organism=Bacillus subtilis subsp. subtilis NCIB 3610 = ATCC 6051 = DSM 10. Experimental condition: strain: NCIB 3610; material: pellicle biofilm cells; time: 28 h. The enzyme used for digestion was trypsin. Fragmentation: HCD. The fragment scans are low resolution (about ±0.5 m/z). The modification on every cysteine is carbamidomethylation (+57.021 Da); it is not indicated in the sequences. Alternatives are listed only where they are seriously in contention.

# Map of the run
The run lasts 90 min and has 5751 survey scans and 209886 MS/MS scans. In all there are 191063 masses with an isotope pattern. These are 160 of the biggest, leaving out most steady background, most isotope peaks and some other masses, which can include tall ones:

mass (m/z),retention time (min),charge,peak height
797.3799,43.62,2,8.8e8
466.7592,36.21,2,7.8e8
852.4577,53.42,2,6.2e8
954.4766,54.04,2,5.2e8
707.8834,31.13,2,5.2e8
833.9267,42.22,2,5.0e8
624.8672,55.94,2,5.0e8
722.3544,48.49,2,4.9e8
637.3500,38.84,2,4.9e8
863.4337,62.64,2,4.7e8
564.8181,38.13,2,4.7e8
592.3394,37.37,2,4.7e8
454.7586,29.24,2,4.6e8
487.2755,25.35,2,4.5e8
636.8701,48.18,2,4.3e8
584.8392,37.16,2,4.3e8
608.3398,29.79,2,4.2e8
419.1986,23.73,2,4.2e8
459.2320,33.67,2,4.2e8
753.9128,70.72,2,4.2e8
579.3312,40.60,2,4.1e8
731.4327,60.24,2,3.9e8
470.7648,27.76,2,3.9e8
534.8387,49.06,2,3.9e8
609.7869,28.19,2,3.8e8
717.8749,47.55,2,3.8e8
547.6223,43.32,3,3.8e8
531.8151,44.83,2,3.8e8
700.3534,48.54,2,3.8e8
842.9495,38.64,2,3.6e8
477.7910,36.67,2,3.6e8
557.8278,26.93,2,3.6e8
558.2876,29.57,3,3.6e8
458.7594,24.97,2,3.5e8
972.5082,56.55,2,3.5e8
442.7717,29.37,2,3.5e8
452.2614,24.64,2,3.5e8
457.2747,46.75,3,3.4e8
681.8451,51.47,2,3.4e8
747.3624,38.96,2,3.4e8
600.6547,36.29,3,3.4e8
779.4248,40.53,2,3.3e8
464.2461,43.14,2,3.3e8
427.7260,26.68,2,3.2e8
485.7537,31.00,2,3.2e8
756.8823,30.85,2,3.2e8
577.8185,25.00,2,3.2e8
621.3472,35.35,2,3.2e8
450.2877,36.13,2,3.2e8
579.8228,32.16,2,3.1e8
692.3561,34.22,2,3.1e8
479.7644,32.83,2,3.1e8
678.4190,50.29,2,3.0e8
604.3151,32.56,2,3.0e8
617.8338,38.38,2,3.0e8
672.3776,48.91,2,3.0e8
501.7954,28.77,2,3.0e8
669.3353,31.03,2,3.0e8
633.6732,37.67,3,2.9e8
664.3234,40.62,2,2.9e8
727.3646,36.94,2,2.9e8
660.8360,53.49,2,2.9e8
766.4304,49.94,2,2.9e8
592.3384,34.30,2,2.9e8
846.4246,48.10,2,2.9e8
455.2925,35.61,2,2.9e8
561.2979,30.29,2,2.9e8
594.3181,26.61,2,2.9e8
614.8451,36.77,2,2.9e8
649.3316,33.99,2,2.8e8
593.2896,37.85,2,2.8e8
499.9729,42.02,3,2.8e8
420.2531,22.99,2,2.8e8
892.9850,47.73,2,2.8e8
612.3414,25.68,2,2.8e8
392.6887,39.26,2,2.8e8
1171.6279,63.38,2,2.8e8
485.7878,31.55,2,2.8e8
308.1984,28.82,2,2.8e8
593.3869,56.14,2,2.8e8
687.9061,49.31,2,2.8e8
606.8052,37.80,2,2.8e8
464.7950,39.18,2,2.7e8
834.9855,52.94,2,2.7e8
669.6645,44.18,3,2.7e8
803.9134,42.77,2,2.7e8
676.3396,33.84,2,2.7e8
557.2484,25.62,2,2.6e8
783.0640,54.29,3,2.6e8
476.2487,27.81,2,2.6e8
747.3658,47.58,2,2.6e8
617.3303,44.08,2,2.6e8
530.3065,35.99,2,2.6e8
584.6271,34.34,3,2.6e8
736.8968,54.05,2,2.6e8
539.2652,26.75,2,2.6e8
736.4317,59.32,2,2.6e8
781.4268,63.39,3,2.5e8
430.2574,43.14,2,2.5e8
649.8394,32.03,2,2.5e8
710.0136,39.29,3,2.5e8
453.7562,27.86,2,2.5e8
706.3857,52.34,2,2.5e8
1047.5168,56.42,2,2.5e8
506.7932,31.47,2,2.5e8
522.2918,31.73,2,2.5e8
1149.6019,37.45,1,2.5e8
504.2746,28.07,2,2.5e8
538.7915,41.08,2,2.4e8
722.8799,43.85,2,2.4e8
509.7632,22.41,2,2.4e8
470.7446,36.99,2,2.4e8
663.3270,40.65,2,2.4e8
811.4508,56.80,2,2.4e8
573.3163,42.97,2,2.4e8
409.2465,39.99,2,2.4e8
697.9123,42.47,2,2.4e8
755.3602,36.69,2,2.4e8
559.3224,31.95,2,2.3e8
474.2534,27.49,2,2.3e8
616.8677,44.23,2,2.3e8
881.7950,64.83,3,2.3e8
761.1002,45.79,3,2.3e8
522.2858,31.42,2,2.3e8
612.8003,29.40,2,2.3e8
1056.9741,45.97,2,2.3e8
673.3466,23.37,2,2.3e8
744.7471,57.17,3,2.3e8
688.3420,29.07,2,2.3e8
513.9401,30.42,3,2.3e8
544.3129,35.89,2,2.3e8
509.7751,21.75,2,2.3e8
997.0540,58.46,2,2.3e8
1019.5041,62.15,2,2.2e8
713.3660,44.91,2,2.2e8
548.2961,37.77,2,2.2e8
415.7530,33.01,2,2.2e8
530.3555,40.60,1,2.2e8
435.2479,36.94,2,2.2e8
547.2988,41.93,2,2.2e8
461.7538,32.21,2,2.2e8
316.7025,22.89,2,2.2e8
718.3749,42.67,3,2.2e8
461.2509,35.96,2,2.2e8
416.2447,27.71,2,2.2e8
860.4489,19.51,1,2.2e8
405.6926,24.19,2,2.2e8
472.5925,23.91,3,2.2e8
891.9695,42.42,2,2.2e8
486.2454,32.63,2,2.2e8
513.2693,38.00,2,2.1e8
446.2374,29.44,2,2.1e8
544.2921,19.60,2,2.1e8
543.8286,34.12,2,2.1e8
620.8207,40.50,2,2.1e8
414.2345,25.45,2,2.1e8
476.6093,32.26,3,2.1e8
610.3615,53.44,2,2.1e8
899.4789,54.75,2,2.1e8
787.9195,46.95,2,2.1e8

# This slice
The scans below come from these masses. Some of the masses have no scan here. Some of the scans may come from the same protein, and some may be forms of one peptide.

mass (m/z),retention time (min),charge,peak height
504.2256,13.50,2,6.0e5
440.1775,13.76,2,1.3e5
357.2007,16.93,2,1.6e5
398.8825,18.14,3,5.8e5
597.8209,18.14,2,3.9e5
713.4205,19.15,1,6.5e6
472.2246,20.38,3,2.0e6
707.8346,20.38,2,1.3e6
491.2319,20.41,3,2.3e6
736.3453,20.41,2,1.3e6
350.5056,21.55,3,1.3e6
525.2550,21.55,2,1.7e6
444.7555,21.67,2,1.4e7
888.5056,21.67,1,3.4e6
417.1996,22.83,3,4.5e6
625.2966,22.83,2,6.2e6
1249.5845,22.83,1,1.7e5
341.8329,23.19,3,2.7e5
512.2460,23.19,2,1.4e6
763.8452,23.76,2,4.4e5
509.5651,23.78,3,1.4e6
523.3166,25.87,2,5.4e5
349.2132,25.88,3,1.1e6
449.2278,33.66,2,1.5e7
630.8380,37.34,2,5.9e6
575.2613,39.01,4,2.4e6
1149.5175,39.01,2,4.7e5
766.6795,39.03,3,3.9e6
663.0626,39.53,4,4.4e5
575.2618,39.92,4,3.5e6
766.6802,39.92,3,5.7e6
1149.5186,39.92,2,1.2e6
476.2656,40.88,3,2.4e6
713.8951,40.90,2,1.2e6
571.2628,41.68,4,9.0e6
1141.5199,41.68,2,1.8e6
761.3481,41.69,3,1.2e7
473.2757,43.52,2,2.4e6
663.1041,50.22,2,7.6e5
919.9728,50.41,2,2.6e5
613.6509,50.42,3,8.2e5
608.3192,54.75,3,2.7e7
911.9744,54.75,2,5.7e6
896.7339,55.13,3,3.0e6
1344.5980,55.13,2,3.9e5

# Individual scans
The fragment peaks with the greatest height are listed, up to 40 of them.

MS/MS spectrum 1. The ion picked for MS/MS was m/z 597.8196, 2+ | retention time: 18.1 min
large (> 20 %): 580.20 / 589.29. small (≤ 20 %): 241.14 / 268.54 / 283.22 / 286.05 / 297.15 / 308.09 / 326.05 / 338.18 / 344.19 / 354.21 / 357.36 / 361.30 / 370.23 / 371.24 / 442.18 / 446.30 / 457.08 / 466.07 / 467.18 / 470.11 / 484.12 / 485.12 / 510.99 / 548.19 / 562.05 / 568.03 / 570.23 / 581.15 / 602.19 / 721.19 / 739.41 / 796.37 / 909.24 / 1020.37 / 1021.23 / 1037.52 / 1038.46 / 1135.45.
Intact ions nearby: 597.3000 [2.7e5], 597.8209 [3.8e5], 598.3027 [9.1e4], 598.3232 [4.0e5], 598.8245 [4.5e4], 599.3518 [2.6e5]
Rank 1: REIGHGALGER, confident, 99%
Protein: Polyribonucleotide nucleotidyltransferase (pnp, P50849)
Fragment ions: 344.19 -> y3-NH3+; 370.23 -> y7++; 457.08 -> y4-NH3+; 510.99 -> b10++ or y10-H2O++; 602.19 -> y6+; 739.41 -> y7+; 796.37 -> y8+; 1020.37 -> b10+; 1021.23 -> b10+ isotope; 1038.46 -> y10+

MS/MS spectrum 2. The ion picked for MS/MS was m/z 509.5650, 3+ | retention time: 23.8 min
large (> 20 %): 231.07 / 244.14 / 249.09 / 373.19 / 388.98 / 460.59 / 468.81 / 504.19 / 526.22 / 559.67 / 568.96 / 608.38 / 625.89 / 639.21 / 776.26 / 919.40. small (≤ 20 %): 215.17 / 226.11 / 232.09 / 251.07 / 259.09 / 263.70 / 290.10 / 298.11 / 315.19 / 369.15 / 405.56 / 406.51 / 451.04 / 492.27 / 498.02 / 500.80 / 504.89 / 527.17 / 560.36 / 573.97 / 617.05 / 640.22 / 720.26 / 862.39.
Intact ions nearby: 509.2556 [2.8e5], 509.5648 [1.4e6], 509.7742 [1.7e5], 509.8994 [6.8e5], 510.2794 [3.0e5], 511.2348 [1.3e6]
Rank 1: EFNEACHLHVDR, confident, 99%
Protein: Uncharacterized protein YusF (yusF, O32172)
Fragment ions: 249.09 -> a2+; 263.70 -> y4++; 290.10 -> y2+; 388.98 -> y3+ or y6++; 468.81 -> y7++; 504.19 -> y8++; 526.22 -> y4+; 527.17 -> y4+ isotope; 568.96 -> y9++; 625.89 -> y10++; 639.21 -> y5+; 640.22 -> y5+ isotope; 776.26 -> y6+

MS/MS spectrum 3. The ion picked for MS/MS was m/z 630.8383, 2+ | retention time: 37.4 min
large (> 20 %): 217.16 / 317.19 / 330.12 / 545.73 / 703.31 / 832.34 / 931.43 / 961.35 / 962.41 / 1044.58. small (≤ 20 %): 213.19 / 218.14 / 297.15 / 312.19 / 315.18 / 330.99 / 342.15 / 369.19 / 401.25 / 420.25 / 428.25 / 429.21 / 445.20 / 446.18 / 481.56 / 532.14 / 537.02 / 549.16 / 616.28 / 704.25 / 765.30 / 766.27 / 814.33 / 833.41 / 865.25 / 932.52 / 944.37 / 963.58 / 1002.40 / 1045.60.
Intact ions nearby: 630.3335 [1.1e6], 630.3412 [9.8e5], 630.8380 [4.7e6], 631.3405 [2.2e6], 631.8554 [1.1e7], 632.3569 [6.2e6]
Rank 1: SELVESGIEGLK, confident, 99%
Protein: Uncharacterized protein YbcI (ybcI, O34380)
Fragment ions: 217.16 -> b2+; 312.19 -> b3-H2O+; 317.19 -> y3+; 330.12 -> b3+; 401.25 -> a4+; 428.25 -> y4-H2O+; 446.18 -> y4+; 616.28 -> y6+; 703.31 -> y7+; 704.25 -> y7+ isotope; 814.33 -> y8-H2O+; 832.34 -> y8+; 833.41 -> y8+ isotope; 931.43 -> y9+; 932.52 -> y9+ isotope; 944.37 -> b9+; 1044.58 -> y10+; 1045.60 -> y10+ isotope

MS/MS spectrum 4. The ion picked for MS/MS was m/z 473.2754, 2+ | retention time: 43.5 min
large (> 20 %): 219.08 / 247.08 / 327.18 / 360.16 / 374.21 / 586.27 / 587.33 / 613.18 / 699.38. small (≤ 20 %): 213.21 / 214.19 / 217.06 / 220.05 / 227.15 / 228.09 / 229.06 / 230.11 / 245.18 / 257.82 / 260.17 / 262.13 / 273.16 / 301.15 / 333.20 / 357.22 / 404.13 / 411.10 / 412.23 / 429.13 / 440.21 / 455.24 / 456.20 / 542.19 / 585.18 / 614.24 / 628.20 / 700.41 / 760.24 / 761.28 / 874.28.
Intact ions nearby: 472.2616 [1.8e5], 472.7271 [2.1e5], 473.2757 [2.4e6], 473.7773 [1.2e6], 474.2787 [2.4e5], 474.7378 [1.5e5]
Rank 1: DMIIVNLK, fairly confident, 95%
Protein: Uncharacterized protein YbcI (ybcI, O34380)
Fragment ions: 219.08 -> a2+; 229.06 -> b2-H2O+; 247.08 -> b2+; 260.17 -> y2+; 357.22 -> y3-NH3+; 360.16 -> b3+; 374.21 -> y3+; 455.24 -> b4-H2O+; 586.27 -> y5+; 587.33 -> y5+ isotope; 699.38 -> y6+; 700.41 -> y6+ isotope

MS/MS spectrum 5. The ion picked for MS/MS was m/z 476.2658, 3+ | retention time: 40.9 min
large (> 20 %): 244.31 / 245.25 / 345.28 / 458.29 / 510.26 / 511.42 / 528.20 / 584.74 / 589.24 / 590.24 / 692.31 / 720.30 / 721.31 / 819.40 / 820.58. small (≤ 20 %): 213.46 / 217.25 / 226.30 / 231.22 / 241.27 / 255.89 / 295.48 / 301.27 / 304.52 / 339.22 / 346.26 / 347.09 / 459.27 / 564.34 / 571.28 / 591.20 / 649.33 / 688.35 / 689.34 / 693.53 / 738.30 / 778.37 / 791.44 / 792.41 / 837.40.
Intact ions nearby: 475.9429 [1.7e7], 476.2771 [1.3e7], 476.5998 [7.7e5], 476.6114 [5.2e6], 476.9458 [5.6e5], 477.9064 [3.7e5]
Rank 1: ANLNVHTIFLER, fairly confident, 90%
Protein: Uncharacterized protein YusF (yusF, O32172)
Fragment ions: 339.22 -> y5++ or y8+++; 458.29 -> y7++; 564.34 -> y4+; 649.33 -> b6+; 778.37 -> y6+

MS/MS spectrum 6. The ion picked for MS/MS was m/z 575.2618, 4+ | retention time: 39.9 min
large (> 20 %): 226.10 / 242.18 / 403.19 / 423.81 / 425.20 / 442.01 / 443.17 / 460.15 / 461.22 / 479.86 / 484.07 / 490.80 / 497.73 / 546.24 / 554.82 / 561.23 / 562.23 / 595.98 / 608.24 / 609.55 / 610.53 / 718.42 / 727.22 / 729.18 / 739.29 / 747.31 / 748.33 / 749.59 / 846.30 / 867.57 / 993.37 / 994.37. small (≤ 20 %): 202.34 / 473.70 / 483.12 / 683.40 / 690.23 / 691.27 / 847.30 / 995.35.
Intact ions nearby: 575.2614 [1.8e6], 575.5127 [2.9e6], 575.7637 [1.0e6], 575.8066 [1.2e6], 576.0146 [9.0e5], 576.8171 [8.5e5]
Rank 1: FM(ox)HHYNFPQFSVGETGPMR, confident, 99%
Protein: Polyribonucleotide nucleotidyltransferase (pnp, P50849)
Fragment ions: 202.34 -> y3++; 403.19 -> y3+; 423.81 -> b6++ or y8++; 460.15 -> y4+; 461.22 -> y4+ isotope; 561.23 -> y5+; 595.98 -> y11-H2O++; 609.55 -> b9++; 683.40 -> b10++; 690.23 -> y6+; 727.22 -> y13++ or b11++; 747.31 -> y7+; 748.33 -> y7+ isotope; 846.30 -> b6+ or y8+; 993.37 -> b7+

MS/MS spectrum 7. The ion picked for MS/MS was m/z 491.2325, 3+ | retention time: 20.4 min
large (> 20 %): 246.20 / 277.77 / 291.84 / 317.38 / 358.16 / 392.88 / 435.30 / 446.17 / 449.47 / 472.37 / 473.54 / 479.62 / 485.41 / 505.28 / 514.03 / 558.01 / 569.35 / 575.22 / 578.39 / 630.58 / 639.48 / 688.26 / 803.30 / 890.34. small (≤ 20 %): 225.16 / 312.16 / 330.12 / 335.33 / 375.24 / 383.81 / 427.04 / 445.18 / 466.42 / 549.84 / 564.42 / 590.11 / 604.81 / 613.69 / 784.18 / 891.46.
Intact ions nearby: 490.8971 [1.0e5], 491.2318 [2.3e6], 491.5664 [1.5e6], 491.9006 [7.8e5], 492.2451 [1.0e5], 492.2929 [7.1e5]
Rank 1: GHYSHSDIEEAVK, confident, 99%
Protein: Spore coat protein G (cotG, P39801)
Fragment ions: 246.20 -> y2+; 291.84 -> b5++; 330.12 -> a3+; 335.33 -> b6++; 358.16 -> b3+; 383.81 -> b7-H2O++; 392.88 -> b7++; 445.18 -> b4+; 446.17 -> y4+; 449.47 -> b8++; 472.37 -> y12+++; 485.41 -> p-H2O+++; 514.03 -> b9++ or y9++; 558.01 -> y10++; 569.35 -> b10-H2O++; 575.22 -> y5+; 578.39 -> b10++; 604.81 -> b11-H2O++; 613.69 -> b11++; 639.48 -> y11++; 688.26 -> y6+; 784.18 -> b7+; 803.30 -> y7+; 890.34 -> y8+; 891.46 -> y8+ isotope

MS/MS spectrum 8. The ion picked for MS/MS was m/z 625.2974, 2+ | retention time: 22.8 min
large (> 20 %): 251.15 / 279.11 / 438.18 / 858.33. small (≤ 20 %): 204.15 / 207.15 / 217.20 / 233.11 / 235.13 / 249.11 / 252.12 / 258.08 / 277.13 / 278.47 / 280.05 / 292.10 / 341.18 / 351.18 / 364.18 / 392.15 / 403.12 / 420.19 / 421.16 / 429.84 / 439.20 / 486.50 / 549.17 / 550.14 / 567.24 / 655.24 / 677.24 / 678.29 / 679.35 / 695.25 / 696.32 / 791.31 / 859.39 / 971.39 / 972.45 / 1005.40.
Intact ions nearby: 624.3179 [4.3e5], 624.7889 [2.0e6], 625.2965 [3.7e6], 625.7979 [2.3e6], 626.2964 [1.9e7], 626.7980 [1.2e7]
Rank 1: DYLYQEPHGK, confident, 99%
Protein: Spore coat protein G (cotG, P39801)
Fragment ions: 204.15 -> y2+; 251.15 -> a2+; 279.11 -> b2+; 341.18 -> y3+; 364.18 -> a3+; 392.15 -> b3+; 420.19 -> y4-H2O+; 429.84 -> y7++; 438.18 -> y4+; 439.20 -> y4+ isotope; 549.17 -> y5-H2O+; 567.24 -> y5+; 655.24 -> a5+; 677.24 -> y6-H2O+; 678.29 -> y6-NH3+; 679.35 -> y6-NH3+ isotope; 695.25 -> y6+; 696.32 -> y6+ isotope; 858.33 -> y7+; 859.39 -> y7+ isotope; 971.39 -> y8+; 972.45 -> y8+ isotope

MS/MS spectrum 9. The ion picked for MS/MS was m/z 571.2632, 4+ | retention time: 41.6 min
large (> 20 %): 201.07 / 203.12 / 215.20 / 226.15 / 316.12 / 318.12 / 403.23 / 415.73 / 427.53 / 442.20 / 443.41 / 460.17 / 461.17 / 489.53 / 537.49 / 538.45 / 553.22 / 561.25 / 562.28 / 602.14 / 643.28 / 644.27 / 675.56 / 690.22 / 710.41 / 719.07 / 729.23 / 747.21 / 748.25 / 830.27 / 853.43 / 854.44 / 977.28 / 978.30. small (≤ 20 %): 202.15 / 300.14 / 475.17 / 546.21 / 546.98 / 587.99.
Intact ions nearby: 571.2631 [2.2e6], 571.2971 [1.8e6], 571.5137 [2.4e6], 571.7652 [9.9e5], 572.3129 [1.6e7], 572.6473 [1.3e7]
Compared with scan 6, this peptide measures about 15.99 Da lighter. Recurring here: scan 6's y3+, y4+, y5+, y6+ and y7+. Moved by the same mass, divided by the ion's charge: scan 6's b7+ to 977.28, b10++ to 675.56.
Rank 1: FMHHYNFPQFSVGETGPMR, confident, 99%
Protein: Polyribonucleotide nucleotidyltransferase (pnp, P50849)
Fragment ions: 403.23 -> y3+; 415.73 -> b6++; 442.20 -> y4-H2O+; 460.17 -> y4+; 461.17 -> y4+ isotope; 489.53 -> b7++; 553.22 -> b4+; 561.25 -> y5+; 562.28 -> y5+ isotope; 602.14 -> b9++; 675.56 -> b10++; 690.22 -> y6+; 719.07 -> b11++; 729.23 -> y7-H2O+; 747.21 -> y7+; 748.25 -> y7+ isotope; 830.27 -> b6+; 977.28 -> b7+

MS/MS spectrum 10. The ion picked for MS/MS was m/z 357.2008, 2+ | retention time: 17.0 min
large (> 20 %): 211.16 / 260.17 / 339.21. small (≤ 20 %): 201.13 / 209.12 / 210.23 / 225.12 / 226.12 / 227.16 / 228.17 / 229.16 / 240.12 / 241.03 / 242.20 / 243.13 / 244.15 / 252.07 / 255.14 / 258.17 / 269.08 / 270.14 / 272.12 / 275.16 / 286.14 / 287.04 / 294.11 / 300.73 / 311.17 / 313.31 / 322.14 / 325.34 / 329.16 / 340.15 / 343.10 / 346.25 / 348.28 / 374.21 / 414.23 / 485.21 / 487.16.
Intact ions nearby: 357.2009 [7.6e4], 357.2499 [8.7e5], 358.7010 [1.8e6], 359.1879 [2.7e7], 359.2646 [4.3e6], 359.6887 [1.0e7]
Rank 1: EVAAAPR, fairly confident, 95%
Protein: Uncharacterized protein YusF (yusF, O32172)
Fragment ions: 201.13 -> a2+; 211.16 -> b2-H2O+; 229.16 -> b2+; 272.12 -> y2+ or a3+; 485.21 -> y5+

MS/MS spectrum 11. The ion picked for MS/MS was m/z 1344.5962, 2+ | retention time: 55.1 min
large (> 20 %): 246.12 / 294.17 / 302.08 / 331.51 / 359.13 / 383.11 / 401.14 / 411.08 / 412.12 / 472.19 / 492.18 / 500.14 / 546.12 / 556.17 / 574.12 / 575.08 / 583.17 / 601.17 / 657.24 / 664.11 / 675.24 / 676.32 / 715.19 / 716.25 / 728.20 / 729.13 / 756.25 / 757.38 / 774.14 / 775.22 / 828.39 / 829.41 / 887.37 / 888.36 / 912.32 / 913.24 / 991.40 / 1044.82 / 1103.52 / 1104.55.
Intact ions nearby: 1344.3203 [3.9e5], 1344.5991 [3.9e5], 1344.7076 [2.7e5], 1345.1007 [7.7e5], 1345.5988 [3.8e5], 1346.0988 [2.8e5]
Rank 1: SGEHYTVLTDIQGMEDALGDM(ox)DFK, fairly confident, 90%
Protein: Polyribonucleotide nucleotidyltransferase (pnp, P50849)
Fragment ions: 246.12 -> a3+; 294.17 -> y2+; 383.11 -> a4+; 411.08 -> b4+; 412.12 -> b4+ isotope; 546.12 -> a5+; 556.17 -> y4+; 574.12 -> b5+; 575.08 -> b5+ isotope; 657.24 -> b6-H2O+; 675.24 -> b6+; 676.32 -> b6+ isotope; 728.20 -> y6+; 756.25 -> b7-H2O+; 757.38 -> b7-H2O+ isotope; 774.14 -> b7+; 775.22 -> b7+ isotope; 887.37 -> b8+; 888.36 -> b8+ isotope; 912.32 -> y8+; 913.24 -> y8+ isotope; 1103.52 -> b10+; 1104.55 -> b10+ isotope

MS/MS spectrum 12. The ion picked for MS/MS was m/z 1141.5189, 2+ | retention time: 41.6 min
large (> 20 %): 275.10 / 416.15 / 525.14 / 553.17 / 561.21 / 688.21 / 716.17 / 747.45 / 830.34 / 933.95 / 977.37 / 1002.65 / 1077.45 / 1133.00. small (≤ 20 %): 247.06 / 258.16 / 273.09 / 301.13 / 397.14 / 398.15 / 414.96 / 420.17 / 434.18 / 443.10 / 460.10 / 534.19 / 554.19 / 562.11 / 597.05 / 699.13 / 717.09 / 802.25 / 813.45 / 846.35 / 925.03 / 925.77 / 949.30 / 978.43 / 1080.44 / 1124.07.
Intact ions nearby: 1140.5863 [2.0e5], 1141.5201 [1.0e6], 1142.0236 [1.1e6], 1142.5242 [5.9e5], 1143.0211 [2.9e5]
The same neutral mass as scan 9, at another charge and at about the same time. Recurring here: scan 9's b4+, b6+, b7+, y4+, y5+ and y7+.
Rank 1: FMHHYNFPQFSVGETGPMR, confident, 99%
Protein: Polyribonucleotide nucleotidyltransferase (pnp, P50849)
Fragment ions: 398.15 -> b3-H2O+; 416.15 -> b3+; 443.10 -> y4-NH3+; 460.10 -> y4+; 525.14 -> a4+; 553.17 -> b4+; 554.19 -> b4+ isotope; 561.21 -> y5+; 688.21 -> a5+; 716.17 -> b5+; 717.09 -> b5+ isotope; 747.45 -> y7+; 802.25 -> a6+; 813.45 -> b6-NH3+; 830.34 -> b6+; 846.35 -> y8+; 925.03 -> y16-H2O++; 933.95 -> y16++; 949.30 -> a7+; 977.37 -> b7+; 978.43 -> b7+ isotope; 1002.65 -> y17++; 1080.44 -> y10+; 1133.00 -> p-H2O++

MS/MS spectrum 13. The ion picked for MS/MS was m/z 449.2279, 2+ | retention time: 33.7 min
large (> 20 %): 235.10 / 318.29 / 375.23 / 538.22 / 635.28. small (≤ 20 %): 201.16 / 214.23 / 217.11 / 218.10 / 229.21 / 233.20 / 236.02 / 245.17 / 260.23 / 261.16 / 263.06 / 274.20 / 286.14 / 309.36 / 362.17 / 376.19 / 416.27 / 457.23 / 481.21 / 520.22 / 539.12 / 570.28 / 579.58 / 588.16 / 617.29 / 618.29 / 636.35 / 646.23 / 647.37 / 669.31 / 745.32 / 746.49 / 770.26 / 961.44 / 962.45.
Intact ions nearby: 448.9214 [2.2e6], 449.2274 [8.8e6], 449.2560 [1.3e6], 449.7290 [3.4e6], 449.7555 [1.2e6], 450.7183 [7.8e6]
Rank 1: DFPYTVR, leaning, 75%
Protein: Polyribonucleotide nucleotidyltransferase (pnp, P50849), if the peptide is right
Fragment ions: 235.10 -> a2+; 245.17 -> b2-H2O+; 263.06 -> b2+; 274.20 -> y2+; 309.36 -> y5-H2O++; 318.29 -> y5++; 375.23 -> y3+; 376.19 -> y3+ isotope; 520.22 -> y4-H2O+; 538.22 -> y4+; 539.12 -> y4+ isotope; 617.29 -> y5-H2O+; 618.29 -> y5-NH3+; 635.28 -> y5+; 636.35 -> y5+ isotope

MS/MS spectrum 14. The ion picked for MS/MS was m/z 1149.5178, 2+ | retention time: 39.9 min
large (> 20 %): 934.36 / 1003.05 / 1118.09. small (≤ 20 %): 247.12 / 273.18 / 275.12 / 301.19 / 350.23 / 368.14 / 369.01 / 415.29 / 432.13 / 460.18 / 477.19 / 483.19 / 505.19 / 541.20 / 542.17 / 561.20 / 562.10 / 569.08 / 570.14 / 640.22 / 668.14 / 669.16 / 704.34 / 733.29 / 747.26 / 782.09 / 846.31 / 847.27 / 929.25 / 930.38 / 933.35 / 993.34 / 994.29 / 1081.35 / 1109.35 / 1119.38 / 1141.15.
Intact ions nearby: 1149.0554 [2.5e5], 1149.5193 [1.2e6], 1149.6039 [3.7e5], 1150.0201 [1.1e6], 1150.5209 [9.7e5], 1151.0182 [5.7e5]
Same neutral mass as scan 6, at another charge and at about the same time. Recurring here: scan 6's b7+, y4+, y5+ and y7+.
Rank 1: FM(ox)HHYNFPQFSVGETGPMR, confident, 99%
Protein: Polyribonucleotide nucleotidyltransferase (pnp, P50849)
Fragment ions: 432.13 -> b3+; 460.18 -> y4+; 541.20 -> a4+; 561.20 -> y5+; 562.10 -> y5+ isotope; 569.08 -> b4+; 704.34 -> a5+; 747.26 -> y7+; 846.31 -> b6+ or y8+; 933.35 -> y9+; 934.36 -> y16++; 993.34 -> b7+

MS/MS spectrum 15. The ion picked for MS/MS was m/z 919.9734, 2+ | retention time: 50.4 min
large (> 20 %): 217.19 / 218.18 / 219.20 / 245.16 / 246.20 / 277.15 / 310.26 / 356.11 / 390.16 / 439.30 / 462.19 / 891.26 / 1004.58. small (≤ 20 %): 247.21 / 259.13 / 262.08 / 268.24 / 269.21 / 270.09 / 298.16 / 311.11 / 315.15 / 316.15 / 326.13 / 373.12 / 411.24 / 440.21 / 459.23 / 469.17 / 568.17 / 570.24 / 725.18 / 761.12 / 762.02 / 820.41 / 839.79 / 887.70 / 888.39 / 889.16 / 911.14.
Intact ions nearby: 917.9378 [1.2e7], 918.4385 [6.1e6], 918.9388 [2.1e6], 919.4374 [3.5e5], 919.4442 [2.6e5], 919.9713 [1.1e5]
Rank 1: M(ox)EILNSMLATLSESRK, fairly confident, 90%
Protein: Polyribonucleotide nucleotidyltransferase (pnp, P50849)
Fragment ions: 259.13 -> b2-H2O+; 277.15 -> b2+; 373.12 -> y3-NH3+ or b3-NH3+; 390.16 -> b3+ or y3+; 820.41 -> y7+; 911.14 -> p-H2O++; 1004.58 -> y9+

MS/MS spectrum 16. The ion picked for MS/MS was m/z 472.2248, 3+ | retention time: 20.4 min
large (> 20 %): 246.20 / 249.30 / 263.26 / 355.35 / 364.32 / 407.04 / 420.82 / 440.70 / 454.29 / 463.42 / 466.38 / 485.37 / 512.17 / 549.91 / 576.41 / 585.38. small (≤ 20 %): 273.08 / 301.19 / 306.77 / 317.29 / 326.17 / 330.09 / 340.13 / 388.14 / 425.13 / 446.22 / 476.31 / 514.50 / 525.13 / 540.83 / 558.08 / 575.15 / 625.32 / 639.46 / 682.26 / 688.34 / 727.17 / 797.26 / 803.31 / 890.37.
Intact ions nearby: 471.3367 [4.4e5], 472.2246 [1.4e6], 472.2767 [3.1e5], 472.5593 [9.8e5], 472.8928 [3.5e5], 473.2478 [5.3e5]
Compared with scan 7, the neutral mass is about 57.02 Da lighter. The two peak together, so the shorter may have broken off the longer in the ion source. Recurring here: scan 7's y2+, y4+, y5+, y6+, y7+, y8+ and y11++. Shifted by that mass, divided by the ion's charge: that scan's b3+ to 301.19 (b2+ here), b4+ to 388.14 (b3+ here), b5++ to 263.26 (b4++ here), b6++ to 306.77 (b5++ here), b7+ to 727.17 (b6+ here).
Rank 1: HYSHSDIEEAVK, confident, 99%
Protein: Spore coat protein G (cotG, P39801)
Fragment ions: 246.20 -> y2+; 263.26 -> b4++; 273.08 -> a2+; 301.19 -> b2+; 306.77 -> b5++; 317.29 -> y3+; 364.32 -> b6++; 388.14 -> b3+; 420.82 -> b7++; 446.22 -> y4+; 466.38 -> p-H2O+++; 476.31 -> b8-H2O++; 485.37 -> b8++; 514.50 -> y9++; 525.13 -> b4+; 540.83 -> b9-H2O++; 549.91 -> b9++; 558.08 -> y10++ or y5-NH3+; 575.15 -> y5+; 576.41 -> b10-H2O++; 585.38 -> b10++; 639.46 -> y11++; 688.34 -> y6+; 727.17 -> b6+; 803.31 -> y7+; 890.37 -> y8+

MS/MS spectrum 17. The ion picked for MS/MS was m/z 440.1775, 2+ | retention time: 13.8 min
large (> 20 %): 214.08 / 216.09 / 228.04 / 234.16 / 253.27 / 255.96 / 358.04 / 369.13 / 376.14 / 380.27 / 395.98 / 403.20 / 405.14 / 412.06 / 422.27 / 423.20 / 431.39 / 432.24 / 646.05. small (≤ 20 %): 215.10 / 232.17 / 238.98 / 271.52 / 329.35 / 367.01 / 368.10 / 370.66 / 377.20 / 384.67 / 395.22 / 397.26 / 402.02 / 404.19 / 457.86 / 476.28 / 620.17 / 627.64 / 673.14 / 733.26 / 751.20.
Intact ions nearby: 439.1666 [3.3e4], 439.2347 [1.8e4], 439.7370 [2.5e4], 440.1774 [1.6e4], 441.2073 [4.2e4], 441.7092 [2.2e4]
Rank 1: HDDYDSK, fairly confident, 95%
Protein: Spore coat protein G (cotG, P39801)
Fragment ions: 234.16 -> y2+; 368.10 -> b3+; 431.39 -> p-H2O++; 733.26 -> b6+

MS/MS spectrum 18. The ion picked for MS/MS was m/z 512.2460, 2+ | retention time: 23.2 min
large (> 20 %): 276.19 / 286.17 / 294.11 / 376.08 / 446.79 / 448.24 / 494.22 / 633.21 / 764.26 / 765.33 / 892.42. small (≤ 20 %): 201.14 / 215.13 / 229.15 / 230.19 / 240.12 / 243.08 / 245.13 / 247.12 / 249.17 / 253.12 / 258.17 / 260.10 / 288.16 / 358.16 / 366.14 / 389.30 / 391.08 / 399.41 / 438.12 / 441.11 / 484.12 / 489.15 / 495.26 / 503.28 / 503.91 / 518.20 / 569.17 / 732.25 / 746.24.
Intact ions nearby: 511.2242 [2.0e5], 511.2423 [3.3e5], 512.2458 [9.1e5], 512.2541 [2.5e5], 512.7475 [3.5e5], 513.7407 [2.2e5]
Rank 1: MKMDELEK, confident, 99%
Protein: Uncharacterized protein YusF (yusF, O32172)
Fragment ions: 243.08 -> b2-NH3+; 258.17 -> y2-H2O+; 260.10 -> b2+; 276.19 -> y2+; 389.30 -> y3+; 391.08 -> b3+; 446.79 -> y7++; 489.15 -> b4-NH3+; 503.28 -> p-H2O++; 518.20 -> y4+; 633.21 -> y5+; 764.26 -> y6+; 765.33 -> y6+ isotope; 892.42 -> y7+

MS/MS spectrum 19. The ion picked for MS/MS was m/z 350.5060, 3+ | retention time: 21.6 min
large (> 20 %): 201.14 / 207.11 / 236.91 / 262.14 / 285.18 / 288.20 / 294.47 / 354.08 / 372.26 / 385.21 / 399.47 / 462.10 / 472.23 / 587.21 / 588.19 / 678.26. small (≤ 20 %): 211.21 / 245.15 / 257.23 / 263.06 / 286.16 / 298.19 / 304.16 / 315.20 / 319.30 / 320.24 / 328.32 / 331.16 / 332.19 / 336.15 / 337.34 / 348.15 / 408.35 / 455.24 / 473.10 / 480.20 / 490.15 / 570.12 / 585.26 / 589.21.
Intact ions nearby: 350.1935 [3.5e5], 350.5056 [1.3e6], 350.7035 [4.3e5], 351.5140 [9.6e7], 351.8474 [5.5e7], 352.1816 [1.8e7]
Rank 1: SFHTDLSSR, confident, 99%
Protein: Uncharacterized protein YbcI (ybcI, O34380)
Fragment ions: 207.11 -> a2+; 262.14 -> y2+; 294.47 -> b5++; 354.08 -> b3-H2O+; 408.35 -> y7++; 588.19 -> b5+; 589.21 -> b5+ isotope; 678.26 -> y6+

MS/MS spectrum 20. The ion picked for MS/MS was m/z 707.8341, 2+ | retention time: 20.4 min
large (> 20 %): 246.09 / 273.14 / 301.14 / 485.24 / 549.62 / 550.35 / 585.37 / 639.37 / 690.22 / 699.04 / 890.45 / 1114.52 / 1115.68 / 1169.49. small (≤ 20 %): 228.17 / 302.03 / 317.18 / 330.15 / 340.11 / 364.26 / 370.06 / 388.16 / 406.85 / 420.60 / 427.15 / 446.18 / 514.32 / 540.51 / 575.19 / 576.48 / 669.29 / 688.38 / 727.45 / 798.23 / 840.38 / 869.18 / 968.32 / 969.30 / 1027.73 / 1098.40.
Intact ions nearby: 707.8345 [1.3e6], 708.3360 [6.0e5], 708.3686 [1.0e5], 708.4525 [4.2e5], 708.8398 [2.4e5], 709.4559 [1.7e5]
Same neutral mass as scan 16, in a different charge state and at about the same time. The peaks in common include that scan's y2+, y3+, y4+, y5+, y6+, y8+, y9++ and y11++.
Rank 1: HYSHSDIEEAVK, confident, 99%
Protein: Spore coat protein G (cotG, P39801)
Fragment ions: 228.17 -> y2-H2O+; 246.09 -> y2+; 273.14 -> a2+; 301.14 -> b2+; 317.18 -> y3+; 364.26 -> b6++; 370.06 -> b3-H2O+; 388.16 -> b3+; 446.18 -> y4+; 485.24 -> b8++; 514.32 -> y9++; 549.62 -> b9++; 575.19 -> y5+; 585.37 -> b10++; 639.37 -> y11++; 688.38 -> y6+; 699.04 -> p-H2O++; 840.38 -> b7+; 890.45 -> y8+; 969.30 -> b8+; 1098.40 -> b9+; 1114.52 -> y10+; 1115.68 -> y10+ isotope; 1169.49 -> b10+

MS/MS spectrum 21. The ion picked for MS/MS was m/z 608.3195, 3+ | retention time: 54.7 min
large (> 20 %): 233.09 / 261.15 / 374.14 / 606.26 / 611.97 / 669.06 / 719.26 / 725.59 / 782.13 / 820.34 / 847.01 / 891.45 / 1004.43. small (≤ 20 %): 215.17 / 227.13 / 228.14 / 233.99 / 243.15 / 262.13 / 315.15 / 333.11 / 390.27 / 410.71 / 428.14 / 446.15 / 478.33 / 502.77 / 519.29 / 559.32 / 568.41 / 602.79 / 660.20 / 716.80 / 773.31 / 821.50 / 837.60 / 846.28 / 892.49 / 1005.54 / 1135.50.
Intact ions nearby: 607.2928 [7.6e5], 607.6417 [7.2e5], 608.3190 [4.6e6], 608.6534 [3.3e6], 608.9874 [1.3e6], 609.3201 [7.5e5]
Relative to scan 15, the neutral mass is about 16.00 Da lighter. Recurring here: scan 15's y7+ and y9+. Moved by the same mass: that scan's b2+ to 261.15.
Rank 1: MEILNSMLATLSESRK, confident, 99%
Protein: Polyribonucleotide nucleotidyltransferase (pnp, P50849)
Fragment ions: 233.09 -> a2+; 243.15 -> b2-H2O+; 261.15 -> b2+; 374.14 -> b3+; 390.27 -> y3+; 446.15 -> y8++; 519.29 -> y4+; 568.41 -> y10++; 606.26 -> y5+; 611.97 -> y11++; 669.06 -> y12++; 719.26 -> y6+; 725.59 -> y13++; 782.13 -> y14++; 820.34 -> y7+; 821.50 -> y7+ isotope; 837.60 -> y15-H2O++; 846.28 -> y15++; 891.45 -> y8+; 892.49 -> y8+ isotope; 1004.43 -> y9+; 1005.54 -> y9+ isotope; 1135.50 -> y10+

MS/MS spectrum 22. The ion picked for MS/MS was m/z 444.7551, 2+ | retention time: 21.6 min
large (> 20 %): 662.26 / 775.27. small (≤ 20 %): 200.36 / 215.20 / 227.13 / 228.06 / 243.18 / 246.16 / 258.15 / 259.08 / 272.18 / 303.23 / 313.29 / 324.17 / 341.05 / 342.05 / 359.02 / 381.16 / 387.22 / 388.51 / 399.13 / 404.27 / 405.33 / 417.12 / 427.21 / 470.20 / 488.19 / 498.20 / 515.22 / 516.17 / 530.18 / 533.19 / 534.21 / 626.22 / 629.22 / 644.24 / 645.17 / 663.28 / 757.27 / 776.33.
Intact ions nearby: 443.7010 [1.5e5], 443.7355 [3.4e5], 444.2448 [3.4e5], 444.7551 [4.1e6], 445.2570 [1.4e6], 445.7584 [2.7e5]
Rank 1: IIEETGVK, confident, 98%
Protein: Polyribonucleotide nucleotidyltransferase (pnp, P50849)
Fragment ions: 227.13 -> b2+; 246.16 -> y2+; 303.23 -> y3+; 387.22 -> y4-NH3+; 404.27 -> y4+; 405.33 -> y4+ isotope; 515.22 -> y5-H2O+; 516.17 -> y5-NH3+; 533.19 -> y5+; 534.21 -> y5+ isotope; 644.24 -> y6-H2O+; 662.26 -> y6+; 663.28 -> y6+ isotope; 757.27 -> y7-H2O+; 775.27 -> y7+; 776.33 -> y7+ isotope

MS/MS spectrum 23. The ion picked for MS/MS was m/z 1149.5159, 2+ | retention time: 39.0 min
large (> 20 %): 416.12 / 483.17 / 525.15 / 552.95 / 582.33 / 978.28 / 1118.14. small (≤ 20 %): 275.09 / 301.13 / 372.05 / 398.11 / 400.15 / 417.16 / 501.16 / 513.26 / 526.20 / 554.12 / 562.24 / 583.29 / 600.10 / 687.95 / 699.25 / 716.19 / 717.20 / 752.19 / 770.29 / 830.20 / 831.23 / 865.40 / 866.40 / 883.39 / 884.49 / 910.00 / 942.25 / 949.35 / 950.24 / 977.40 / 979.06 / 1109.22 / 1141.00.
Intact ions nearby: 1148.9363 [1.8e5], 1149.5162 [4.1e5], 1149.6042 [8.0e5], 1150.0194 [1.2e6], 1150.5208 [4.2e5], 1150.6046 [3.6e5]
Relative to scan 12, the neutral mass is about 15.99 Da heavier. Recurring here: scan 12's b3+, b5+, b6+ and b7+.
Rank 1: FMHHYNFPQFSVGETGPM(ox)R, fairly confident, 90%
Protein: Polyribonucleotide nucleotidyltransferase (pnp, P50849)
Fragment ions: 398.11 -> b3-H2O+; 416.12 -> b3+; 417.16 -> b3+ isotope; 525.15 -> a4+; 716.19 -> b5+; 830.20 -> b6+; 831.23 -> b6+ isotope; 949.35 -> y9+ or a7+; 977.40 -> b7+

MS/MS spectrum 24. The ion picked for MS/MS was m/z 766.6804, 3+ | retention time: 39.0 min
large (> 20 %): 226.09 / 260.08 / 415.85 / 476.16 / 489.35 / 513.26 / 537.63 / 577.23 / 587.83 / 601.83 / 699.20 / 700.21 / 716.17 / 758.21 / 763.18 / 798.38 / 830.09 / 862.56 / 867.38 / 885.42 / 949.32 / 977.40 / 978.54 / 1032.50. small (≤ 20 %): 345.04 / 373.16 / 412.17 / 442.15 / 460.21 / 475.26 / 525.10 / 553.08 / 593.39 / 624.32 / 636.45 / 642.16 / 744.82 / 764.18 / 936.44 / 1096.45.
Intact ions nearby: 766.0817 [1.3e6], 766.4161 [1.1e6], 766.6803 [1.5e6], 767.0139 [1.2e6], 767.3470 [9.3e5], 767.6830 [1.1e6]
The same neutral mass as scan 23, in a different charge state and at about the same time. The peaks in common include scan 23's b5+, b6+ and b7+.
Rank 1: FMHHYNFPQFSVGETGPM(ox)R, confident, 99%
Protein: Polyribonucleotide nucleotidyltransferase (pnp, P50849)
Fragment ions: 415.85 -> b6++ or b3+; 475.26 -> y9++; 476.16 -> y4+; 489.35 -> b7++; 525.10 -> a4+; 537.63 -> b8++; 553.08 -> b4+; 577.23 -> y5+; 601.83 -> b9++; 716.17 -> b5+; 763.18 -> y7+; 764.18 -> y7+ isotope; 830.09 -> b6+; 862.56 -> y8+; 949.32 -> y9+; 977.40 -> b7+; 978.54 -> b7+ isotope; 1096.45 -> y10+

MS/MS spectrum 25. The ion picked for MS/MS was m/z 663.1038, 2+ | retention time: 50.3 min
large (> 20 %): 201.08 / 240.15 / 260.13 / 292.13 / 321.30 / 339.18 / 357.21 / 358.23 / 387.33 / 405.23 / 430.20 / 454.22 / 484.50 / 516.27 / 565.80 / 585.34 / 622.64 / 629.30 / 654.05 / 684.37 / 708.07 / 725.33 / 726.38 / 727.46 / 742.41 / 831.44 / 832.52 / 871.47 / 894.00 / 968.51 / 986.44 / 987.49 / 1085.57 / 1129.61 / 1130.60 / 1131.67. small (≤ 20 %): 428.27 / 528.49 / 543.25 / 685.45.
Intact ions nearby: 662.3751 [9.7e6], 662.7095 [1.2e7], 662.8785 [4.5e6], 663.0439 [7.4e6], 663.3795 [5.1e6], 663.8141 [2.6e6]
Rank 1: not identified

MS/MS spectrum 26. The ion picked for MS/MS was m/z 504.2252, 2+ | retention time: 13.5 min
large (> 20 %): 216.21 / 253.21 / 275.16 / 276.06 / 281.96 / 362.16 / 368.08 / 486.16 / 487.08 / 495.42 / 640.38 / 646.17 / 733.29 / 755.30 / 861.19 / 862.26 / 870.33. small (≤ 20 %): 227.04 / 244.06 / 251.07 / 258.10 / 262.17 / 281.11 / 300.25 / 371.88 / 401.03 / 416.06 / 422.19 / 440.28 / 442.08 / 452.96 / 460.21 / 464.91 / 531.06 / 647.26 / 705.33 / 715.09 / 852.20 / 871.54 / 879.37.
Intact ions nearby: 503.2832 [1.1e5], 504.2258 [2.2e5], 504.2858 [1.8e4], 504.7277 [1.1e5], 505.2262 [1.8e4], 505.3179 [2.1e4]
Compared with scan 17, the neutral mass is about 128.10 Da heavier. Recurring here: scan 17's b3+ and b6+. Shifted by that mass: that scan's y2+ to 362.16 (y3+ here).
Rank 1: HDDYDSKK, confident, 99%
Protein: Spore coat protein G (cotG, P39801)
Fragment ions: 253.21 -> b2+; 258.10 -> y2-NH3+; 275.16 -> y2+; 362.16 -> y3+; 368.08 -> b3+; 460.21 -> y4-NH3+; 495.42 -> p-H2O++; 531.06 -> b4+; 640.38 -> y5+; 646.17 -> b5+; 647.26 -> b5+ isotope; 715.09 -> b6-H2O+; 733.29 -> b6+; 755.30 -> y6+; 861.19 -> b7+; 870.33 -> y7+

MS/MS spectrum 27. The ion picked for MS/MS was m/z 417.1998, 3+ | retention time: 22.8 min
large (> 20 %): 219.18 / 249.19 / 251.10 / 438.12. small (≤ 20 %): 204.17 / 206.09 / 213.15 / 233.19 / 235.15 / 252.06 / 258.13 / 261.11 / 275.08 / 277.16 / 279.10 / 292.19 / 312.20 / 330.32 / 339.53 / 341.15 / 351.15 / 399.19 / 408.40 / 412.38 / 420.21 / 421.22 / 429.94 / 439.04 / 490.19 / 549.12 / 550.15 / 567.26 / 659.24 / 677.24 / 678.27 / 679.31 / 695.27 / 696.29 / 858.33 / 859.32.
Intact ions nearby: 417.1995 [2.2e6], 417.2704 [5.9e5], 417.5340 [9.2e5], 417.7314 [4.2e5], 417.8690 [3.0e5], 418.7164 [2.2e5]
Same neutral mass as scan 8, at another charge and at about the same time. The peaks in common include that scan's b2+, y2+, y3+, y4+, y5+, y6+, y7+ and y7++.
Rank 1: DYLYQEPHGK, confident, 99%
Protein: Spore coat protein G (cotG, P39801)
Fragment ions: 204.17 -> y2+; 251.10 -> a2+; 261.11 -> b2-H2O+; 275.08 -> y5-H2O++; 279.10 -> b2+; 341.15 -> y3+; 420.21 -> y4-H2O+; 429.94 -> y7++; 438.12 -> y4+; 439.04 -> y4+ isotope; 567.26 -> y5+; 678.27 -> y6-NH3+; 679.31 -> y6-NH3+ isotope; 695.27 -> y6+; 696.29 -> y6+ isotope; 858.33 -> y7+; 859.32 -> y7+ isotope

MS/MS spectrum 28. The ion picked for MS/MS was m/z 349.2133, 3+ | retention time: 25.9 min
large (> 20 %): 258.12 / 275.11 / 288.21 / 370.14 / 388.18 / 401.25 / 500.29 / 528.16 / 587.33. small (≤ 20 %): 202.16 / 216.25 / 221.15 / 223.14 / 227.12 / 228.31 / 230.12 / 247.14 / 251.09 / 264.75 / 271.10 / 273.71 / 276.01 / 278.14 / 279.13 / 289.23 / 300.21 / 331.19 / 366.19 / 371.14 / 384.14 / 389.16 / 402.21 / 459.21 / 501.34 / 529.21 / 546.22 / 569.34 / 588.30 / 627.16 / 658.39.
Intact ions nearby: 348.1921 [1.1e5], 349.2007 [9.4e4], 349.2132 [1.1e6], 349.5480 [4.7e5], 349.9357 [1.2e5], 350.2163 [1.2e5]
Rank 1: HHIASVLLR, confident, 99%
Protein: Uncharacterized protein YusF (yusF, O32172)
Fragment ions: 221.15 -> b4-H2O++; 230.12 -> b4++; 247.14 -> a2+; 251.09 -> y4++; 264.75 -> b5-H2O++; 271.10 -> y2-NH3+; 273.71 -> b5++; 275.11 -> b2+; 288.21 -> y2+; 370.14 -> b3-H2O+; 371.14 -> b3-H2O+ isotope; 384.14 -> y3-NH3+; 388.18 -> b3+; 389.16 -> b3+ isotope; 401.25 -> y3+; 402.21 -> y3+ isotope; 459.21 -> b4+; 500.29 -> y4+; 501.34 -> y4+ isotope; 546.22 -> b5+; 569.34 -> y5-H2O+; 587.33 -> y5+; 588.30 -> y5+ isotope; 658.39 -> y6+

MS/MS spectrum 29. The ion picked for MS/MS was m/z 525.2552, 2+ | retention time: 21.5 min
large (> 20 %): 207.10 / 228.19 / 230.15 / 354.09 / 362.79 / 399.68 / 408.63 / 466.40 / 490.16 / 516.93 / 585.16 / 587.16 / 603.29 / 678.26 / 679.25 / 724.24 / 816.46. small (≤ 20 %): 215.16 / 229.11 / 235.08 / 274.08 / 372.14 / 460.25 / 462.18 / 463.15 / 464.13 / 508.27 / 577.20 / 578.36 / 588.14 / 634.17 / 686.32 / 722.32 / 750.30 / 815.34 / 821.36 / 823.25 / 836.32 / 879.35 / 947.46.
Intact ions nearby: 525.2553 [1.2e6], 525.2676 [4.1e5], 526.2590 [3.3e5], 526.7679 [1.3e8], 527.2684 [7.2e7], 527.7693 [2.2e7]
Rank 1: SFHTDLSSR, confident, 99%
Protein: Uncharacterized protein YbcI (ybcI, O34380)
Fragment ions: 207.10 -> a2+; 235.08 -> b2+; 354.09 -> b3-H2O+; 372.14 -> b3+; 408.63 -> y7++; 462.18 -> y4+; 577.20 -> y5+; 678.26 -> y6+; 815.34 -> y7+

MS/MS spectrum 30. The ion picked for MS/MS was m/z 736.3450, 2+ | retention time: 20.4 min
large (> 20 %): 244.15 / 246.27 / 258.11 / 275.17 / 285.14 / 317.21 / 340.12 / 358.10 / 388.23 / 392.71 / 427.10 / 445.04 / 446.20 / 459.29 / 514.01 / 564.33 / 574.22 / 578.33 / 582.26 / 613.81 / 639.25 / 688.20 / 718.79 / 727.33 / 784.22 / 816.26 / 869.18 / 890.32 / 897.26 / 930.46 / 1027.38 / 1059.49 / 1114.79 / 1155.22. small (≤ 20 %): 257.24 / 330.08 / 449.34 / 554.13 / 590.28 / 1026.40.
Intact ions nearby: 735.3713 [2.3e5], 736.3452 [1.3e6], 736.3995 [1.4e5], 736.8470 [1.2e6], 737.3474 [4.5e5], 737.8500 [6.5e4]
The same neutral mass as scan 7, at another charge and at about the same time. Recurring here: scan 7's b7++, b8++, b10++, b11++, y2+, y6+, y8+ and y11++.
Rank 1: GHYSHSDIEEAVK, confident, 99%
Protein: Spore coat protein G (cotG, P39801)
Fragment ions: 246.27 -> y2+; 317.21 -> y3+; 330.08 -> a3+; 340.12 -> b3-H2O+; 358.10 -> b3+; 392.71 -> b7++; 427.10 -> b4-H2O+; 445.04 -> b4+; 449.34 -> b8++; 514.01 -> y9++ or b9++; 554.13 -> a5+; 564.33 -> b5-H2O+; 578.33 -> b10++; 582.26 -> b5+; 613.81 -> b11++; 639.25 -> y11++; 688.20 -> y6+; 727.33 -> p-H2O++; 784.22 -> b7+; 890.32 -> y8+; 897.26 -> b8+; 1026.40 -> b9+; 1027.38 -> y9+; 1114.79 -> y10+; 1155.22 -> b10+

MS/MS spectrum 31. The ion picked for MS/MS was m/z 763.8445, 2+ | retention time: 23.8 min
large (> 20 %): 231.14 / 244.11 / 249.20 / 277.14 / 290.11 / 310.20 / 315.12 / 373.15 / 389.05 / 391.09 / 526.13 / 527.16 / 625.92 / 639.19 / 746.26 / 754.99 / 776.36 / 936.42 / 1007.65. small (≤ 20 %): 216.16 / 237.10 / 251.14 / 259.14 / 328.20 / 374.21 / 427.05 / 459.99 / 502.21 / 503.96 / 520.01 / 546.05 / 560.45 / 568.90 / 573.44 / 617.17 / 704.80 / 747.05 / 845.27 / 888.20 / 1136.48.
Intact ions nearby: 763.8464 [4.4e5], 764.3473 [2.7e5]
The same neutral mass as scan 2, in a different charge state and at about the same time. The peaks in common include that scan's y2+, y4+, y5+, y6+, y9++ and y10++.
Rank 1: EFNEACHLHVDR, confident, 99%
Protein: Uncharacterized protein YusF (yusF, O32172)
Fragment ions: 249.20 -> a2+; 259.14 -> b2-H2O+; 277.14 -> b2+; 290.11 -> y2+; 373.15 -> b3-H2O+; 389.05 -> y3+; 391.09 -> b3+; 502.21 -> b4-H2O+; 520.01 -> b4+; 526.13 -> y4+; 527.16 -> y4+ isotope; 568.90 -> y9++; 625.92 -> y10++; 639.19 -> y5+; 754.99 -> p-H2O++; 776.36 -> y6+; 888.20 -> b7+; 936.42 -> y7+; 1007.65 -> y8+; 1136.48 -> y9+

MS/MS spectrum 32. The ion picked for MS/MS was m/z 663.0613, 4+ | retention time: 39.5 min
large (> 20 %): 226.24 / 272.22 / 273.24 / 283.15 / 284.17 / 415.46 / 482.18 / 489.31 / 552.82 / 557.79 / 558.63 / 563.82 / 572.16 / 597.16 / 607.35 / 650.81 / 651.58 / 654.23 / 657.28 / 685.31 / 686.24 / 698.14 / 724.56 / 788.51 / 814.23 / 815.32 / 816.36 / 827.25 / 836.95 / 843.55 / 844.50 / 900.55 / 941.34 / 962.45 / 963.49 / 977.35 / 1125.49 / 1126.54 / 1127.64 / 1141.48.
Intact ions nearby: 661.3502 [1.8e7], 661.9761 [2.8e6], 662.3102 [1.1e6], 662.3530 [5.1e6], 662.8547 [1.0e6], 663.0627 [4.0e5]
Against scan 9, the neutral mass is about 367.19 Da heavier. Recurring here: scan 9's b6++, b7+ and b7++. Moved by the same mass: scan 9's y4+ to 827.25 (y8+ here).
Rank 1: FMHHYNFPQFSVGETGPMRGPGR, fairly confident, 90%
Protein: Polyribonucleotide nucleotidyltransferase (pnp, P50849)
Fragment ions: 415.46 -> b6++; 489.31 -> b7++; 557.79 -> y11++; 607.35 -> y12++; 650.81 -> y13++; 724.56 -> y14++; 788.51 -> y15++; 827.25 -> y8+; 836.95 -> y16++; 977.35 -> b7+

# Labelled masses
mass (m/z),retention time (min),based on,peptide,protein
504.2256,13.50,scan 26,HDDYDSKK,cotG
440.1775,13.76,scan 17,HDDYDSK,cotG
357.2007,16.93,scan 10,EVAAAPR,yusF
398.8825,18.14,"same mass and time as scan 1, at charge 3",REIGHGALGER,pnp
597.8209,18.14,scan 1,REIGHGALGER,pnp
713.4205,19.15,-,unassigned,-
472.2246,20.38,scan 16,HYSHSDIEEAVK,cotG
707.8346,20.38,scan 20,HYSHSDIEEAVK,cotG
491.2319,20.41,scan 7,GHYSHSDIEEAVK,cotG
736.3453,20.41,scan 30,GHYSHSDIEEAVK,cotG
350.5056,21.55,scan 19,SFHTDLSSR,ybcI
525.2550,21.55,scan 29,SFHTDLSSR,ybcI
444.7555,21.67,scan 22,IIEETGVK,pnp
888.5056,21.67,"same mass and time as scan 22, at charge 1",IIEETGVK,pnp
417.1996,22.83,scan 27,DYLYQEPHGK,cotG
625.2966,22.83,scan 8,DYLYQEPHGK,cotG
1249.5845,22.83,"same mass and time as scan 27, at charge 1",DYLYQEPHGK,cotG
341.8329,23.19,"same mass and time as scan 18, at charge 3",MKMDELEK,yusF
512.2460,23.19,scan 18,MKMDELEK,yusF
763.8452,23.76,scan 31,EFNEACHLHVDR,yusF
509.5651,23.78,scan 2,EFNEACHLHVDR,yusF
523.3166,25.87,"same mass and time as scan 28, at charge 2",HHIASVLLR,yusF
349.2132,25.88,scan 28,HHIASVLLR,yusF
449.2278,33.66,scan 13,DFPYTVR (uncertain),"pnp, if the peptide is right"
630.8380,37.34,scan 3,SELVESGIEGLK,ybcI
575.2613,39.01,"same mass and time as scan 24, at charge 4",FMHHYNFPQFSVGETGPM(ox)R,pnp
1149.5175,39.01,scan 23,FMHHYNFPQFSVGETGPM(ox)R,pnp
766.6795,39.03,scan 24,FMHHYNFPQFSVGETGPM(ox)R,pnp
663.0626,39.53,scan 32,FMHHYNFPQFSVGETGPMRGPGR,pnp
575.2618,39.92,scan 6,FM(ox)HHYNFPQFSVGETGPMR,pnp
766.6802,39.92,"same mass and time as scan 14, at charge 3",FM(ox)HHYNFPQFSVGETGPMR,pnp
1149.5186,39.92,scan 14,FM(ox)HHYNFPQFSVGETGPMR,pnp
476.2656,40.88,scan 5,ANLNVHTIFLER,yusF
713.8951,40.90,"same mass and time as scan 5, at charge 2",ANLNVHTIFLER,yusF
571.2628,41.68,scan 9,FMHHYNFPQFSVGETGPMR,pnp
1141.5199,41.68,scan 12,FMHHYNFPQFSVGETGPMR,pnp
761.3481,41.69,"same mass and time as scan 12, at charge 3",FMHHYNFPQFSVGETGPMR,pnp
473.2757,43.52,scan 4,DMIIVNLK,ybcI
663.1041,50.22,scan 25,unassigned,-
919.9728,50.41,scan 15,M(ox)EILNSMLATLSESRK,pnp
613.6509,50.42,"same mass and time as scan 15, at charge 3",M(ox)EILNSMLATLSESRK,pnp
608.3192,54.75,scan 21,MEILNSMLATLSESRK,pnp
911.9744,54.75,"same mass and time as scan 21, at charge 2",MEILNSMLATLSESRK,pnp
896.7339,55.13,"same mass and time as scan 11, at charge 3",SGEHYTVLTDIQGMEDALGDM(ox)DFK,pnp
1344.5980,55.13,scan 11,SGEHYTVLTDIQGMEDALGDM(ox)DFK,pnp

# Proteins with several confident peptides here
- Scans 1, 6, 9, 11, 12, 14, 15, 21, 22, 23, 24 and 32: 6 peptides of Polyribonucleotide nucleotidyltransferase (pnp, P50849). These scans cover residues 377-410, 472-495, 532-547 and 580-587 of its 705 residues. Scan 13 may belong here too.
- Scans 2, 5, 10, 18, 28 and 31: 5 peptides of Uncharacterized protein YusF (yusF, O32172). These scans cover residues 25-32, 99-110 and 114-141 of its 146 residues.
- Scans 3, 4, 19 and 29: 3 peptides of Uncharacterized protein YbcI (ybcI, O34380). These scans cover residues 38-45, 70-81 and 94-102 of its 124 residues.
- Scans 7, 8, 16, 17, 20, 26, 27 and 30: 5 peptides of Spore coat protein G (cotG, P39801). These scans cover residues 2-14, 23-32 and 172-179 of its 195 residues.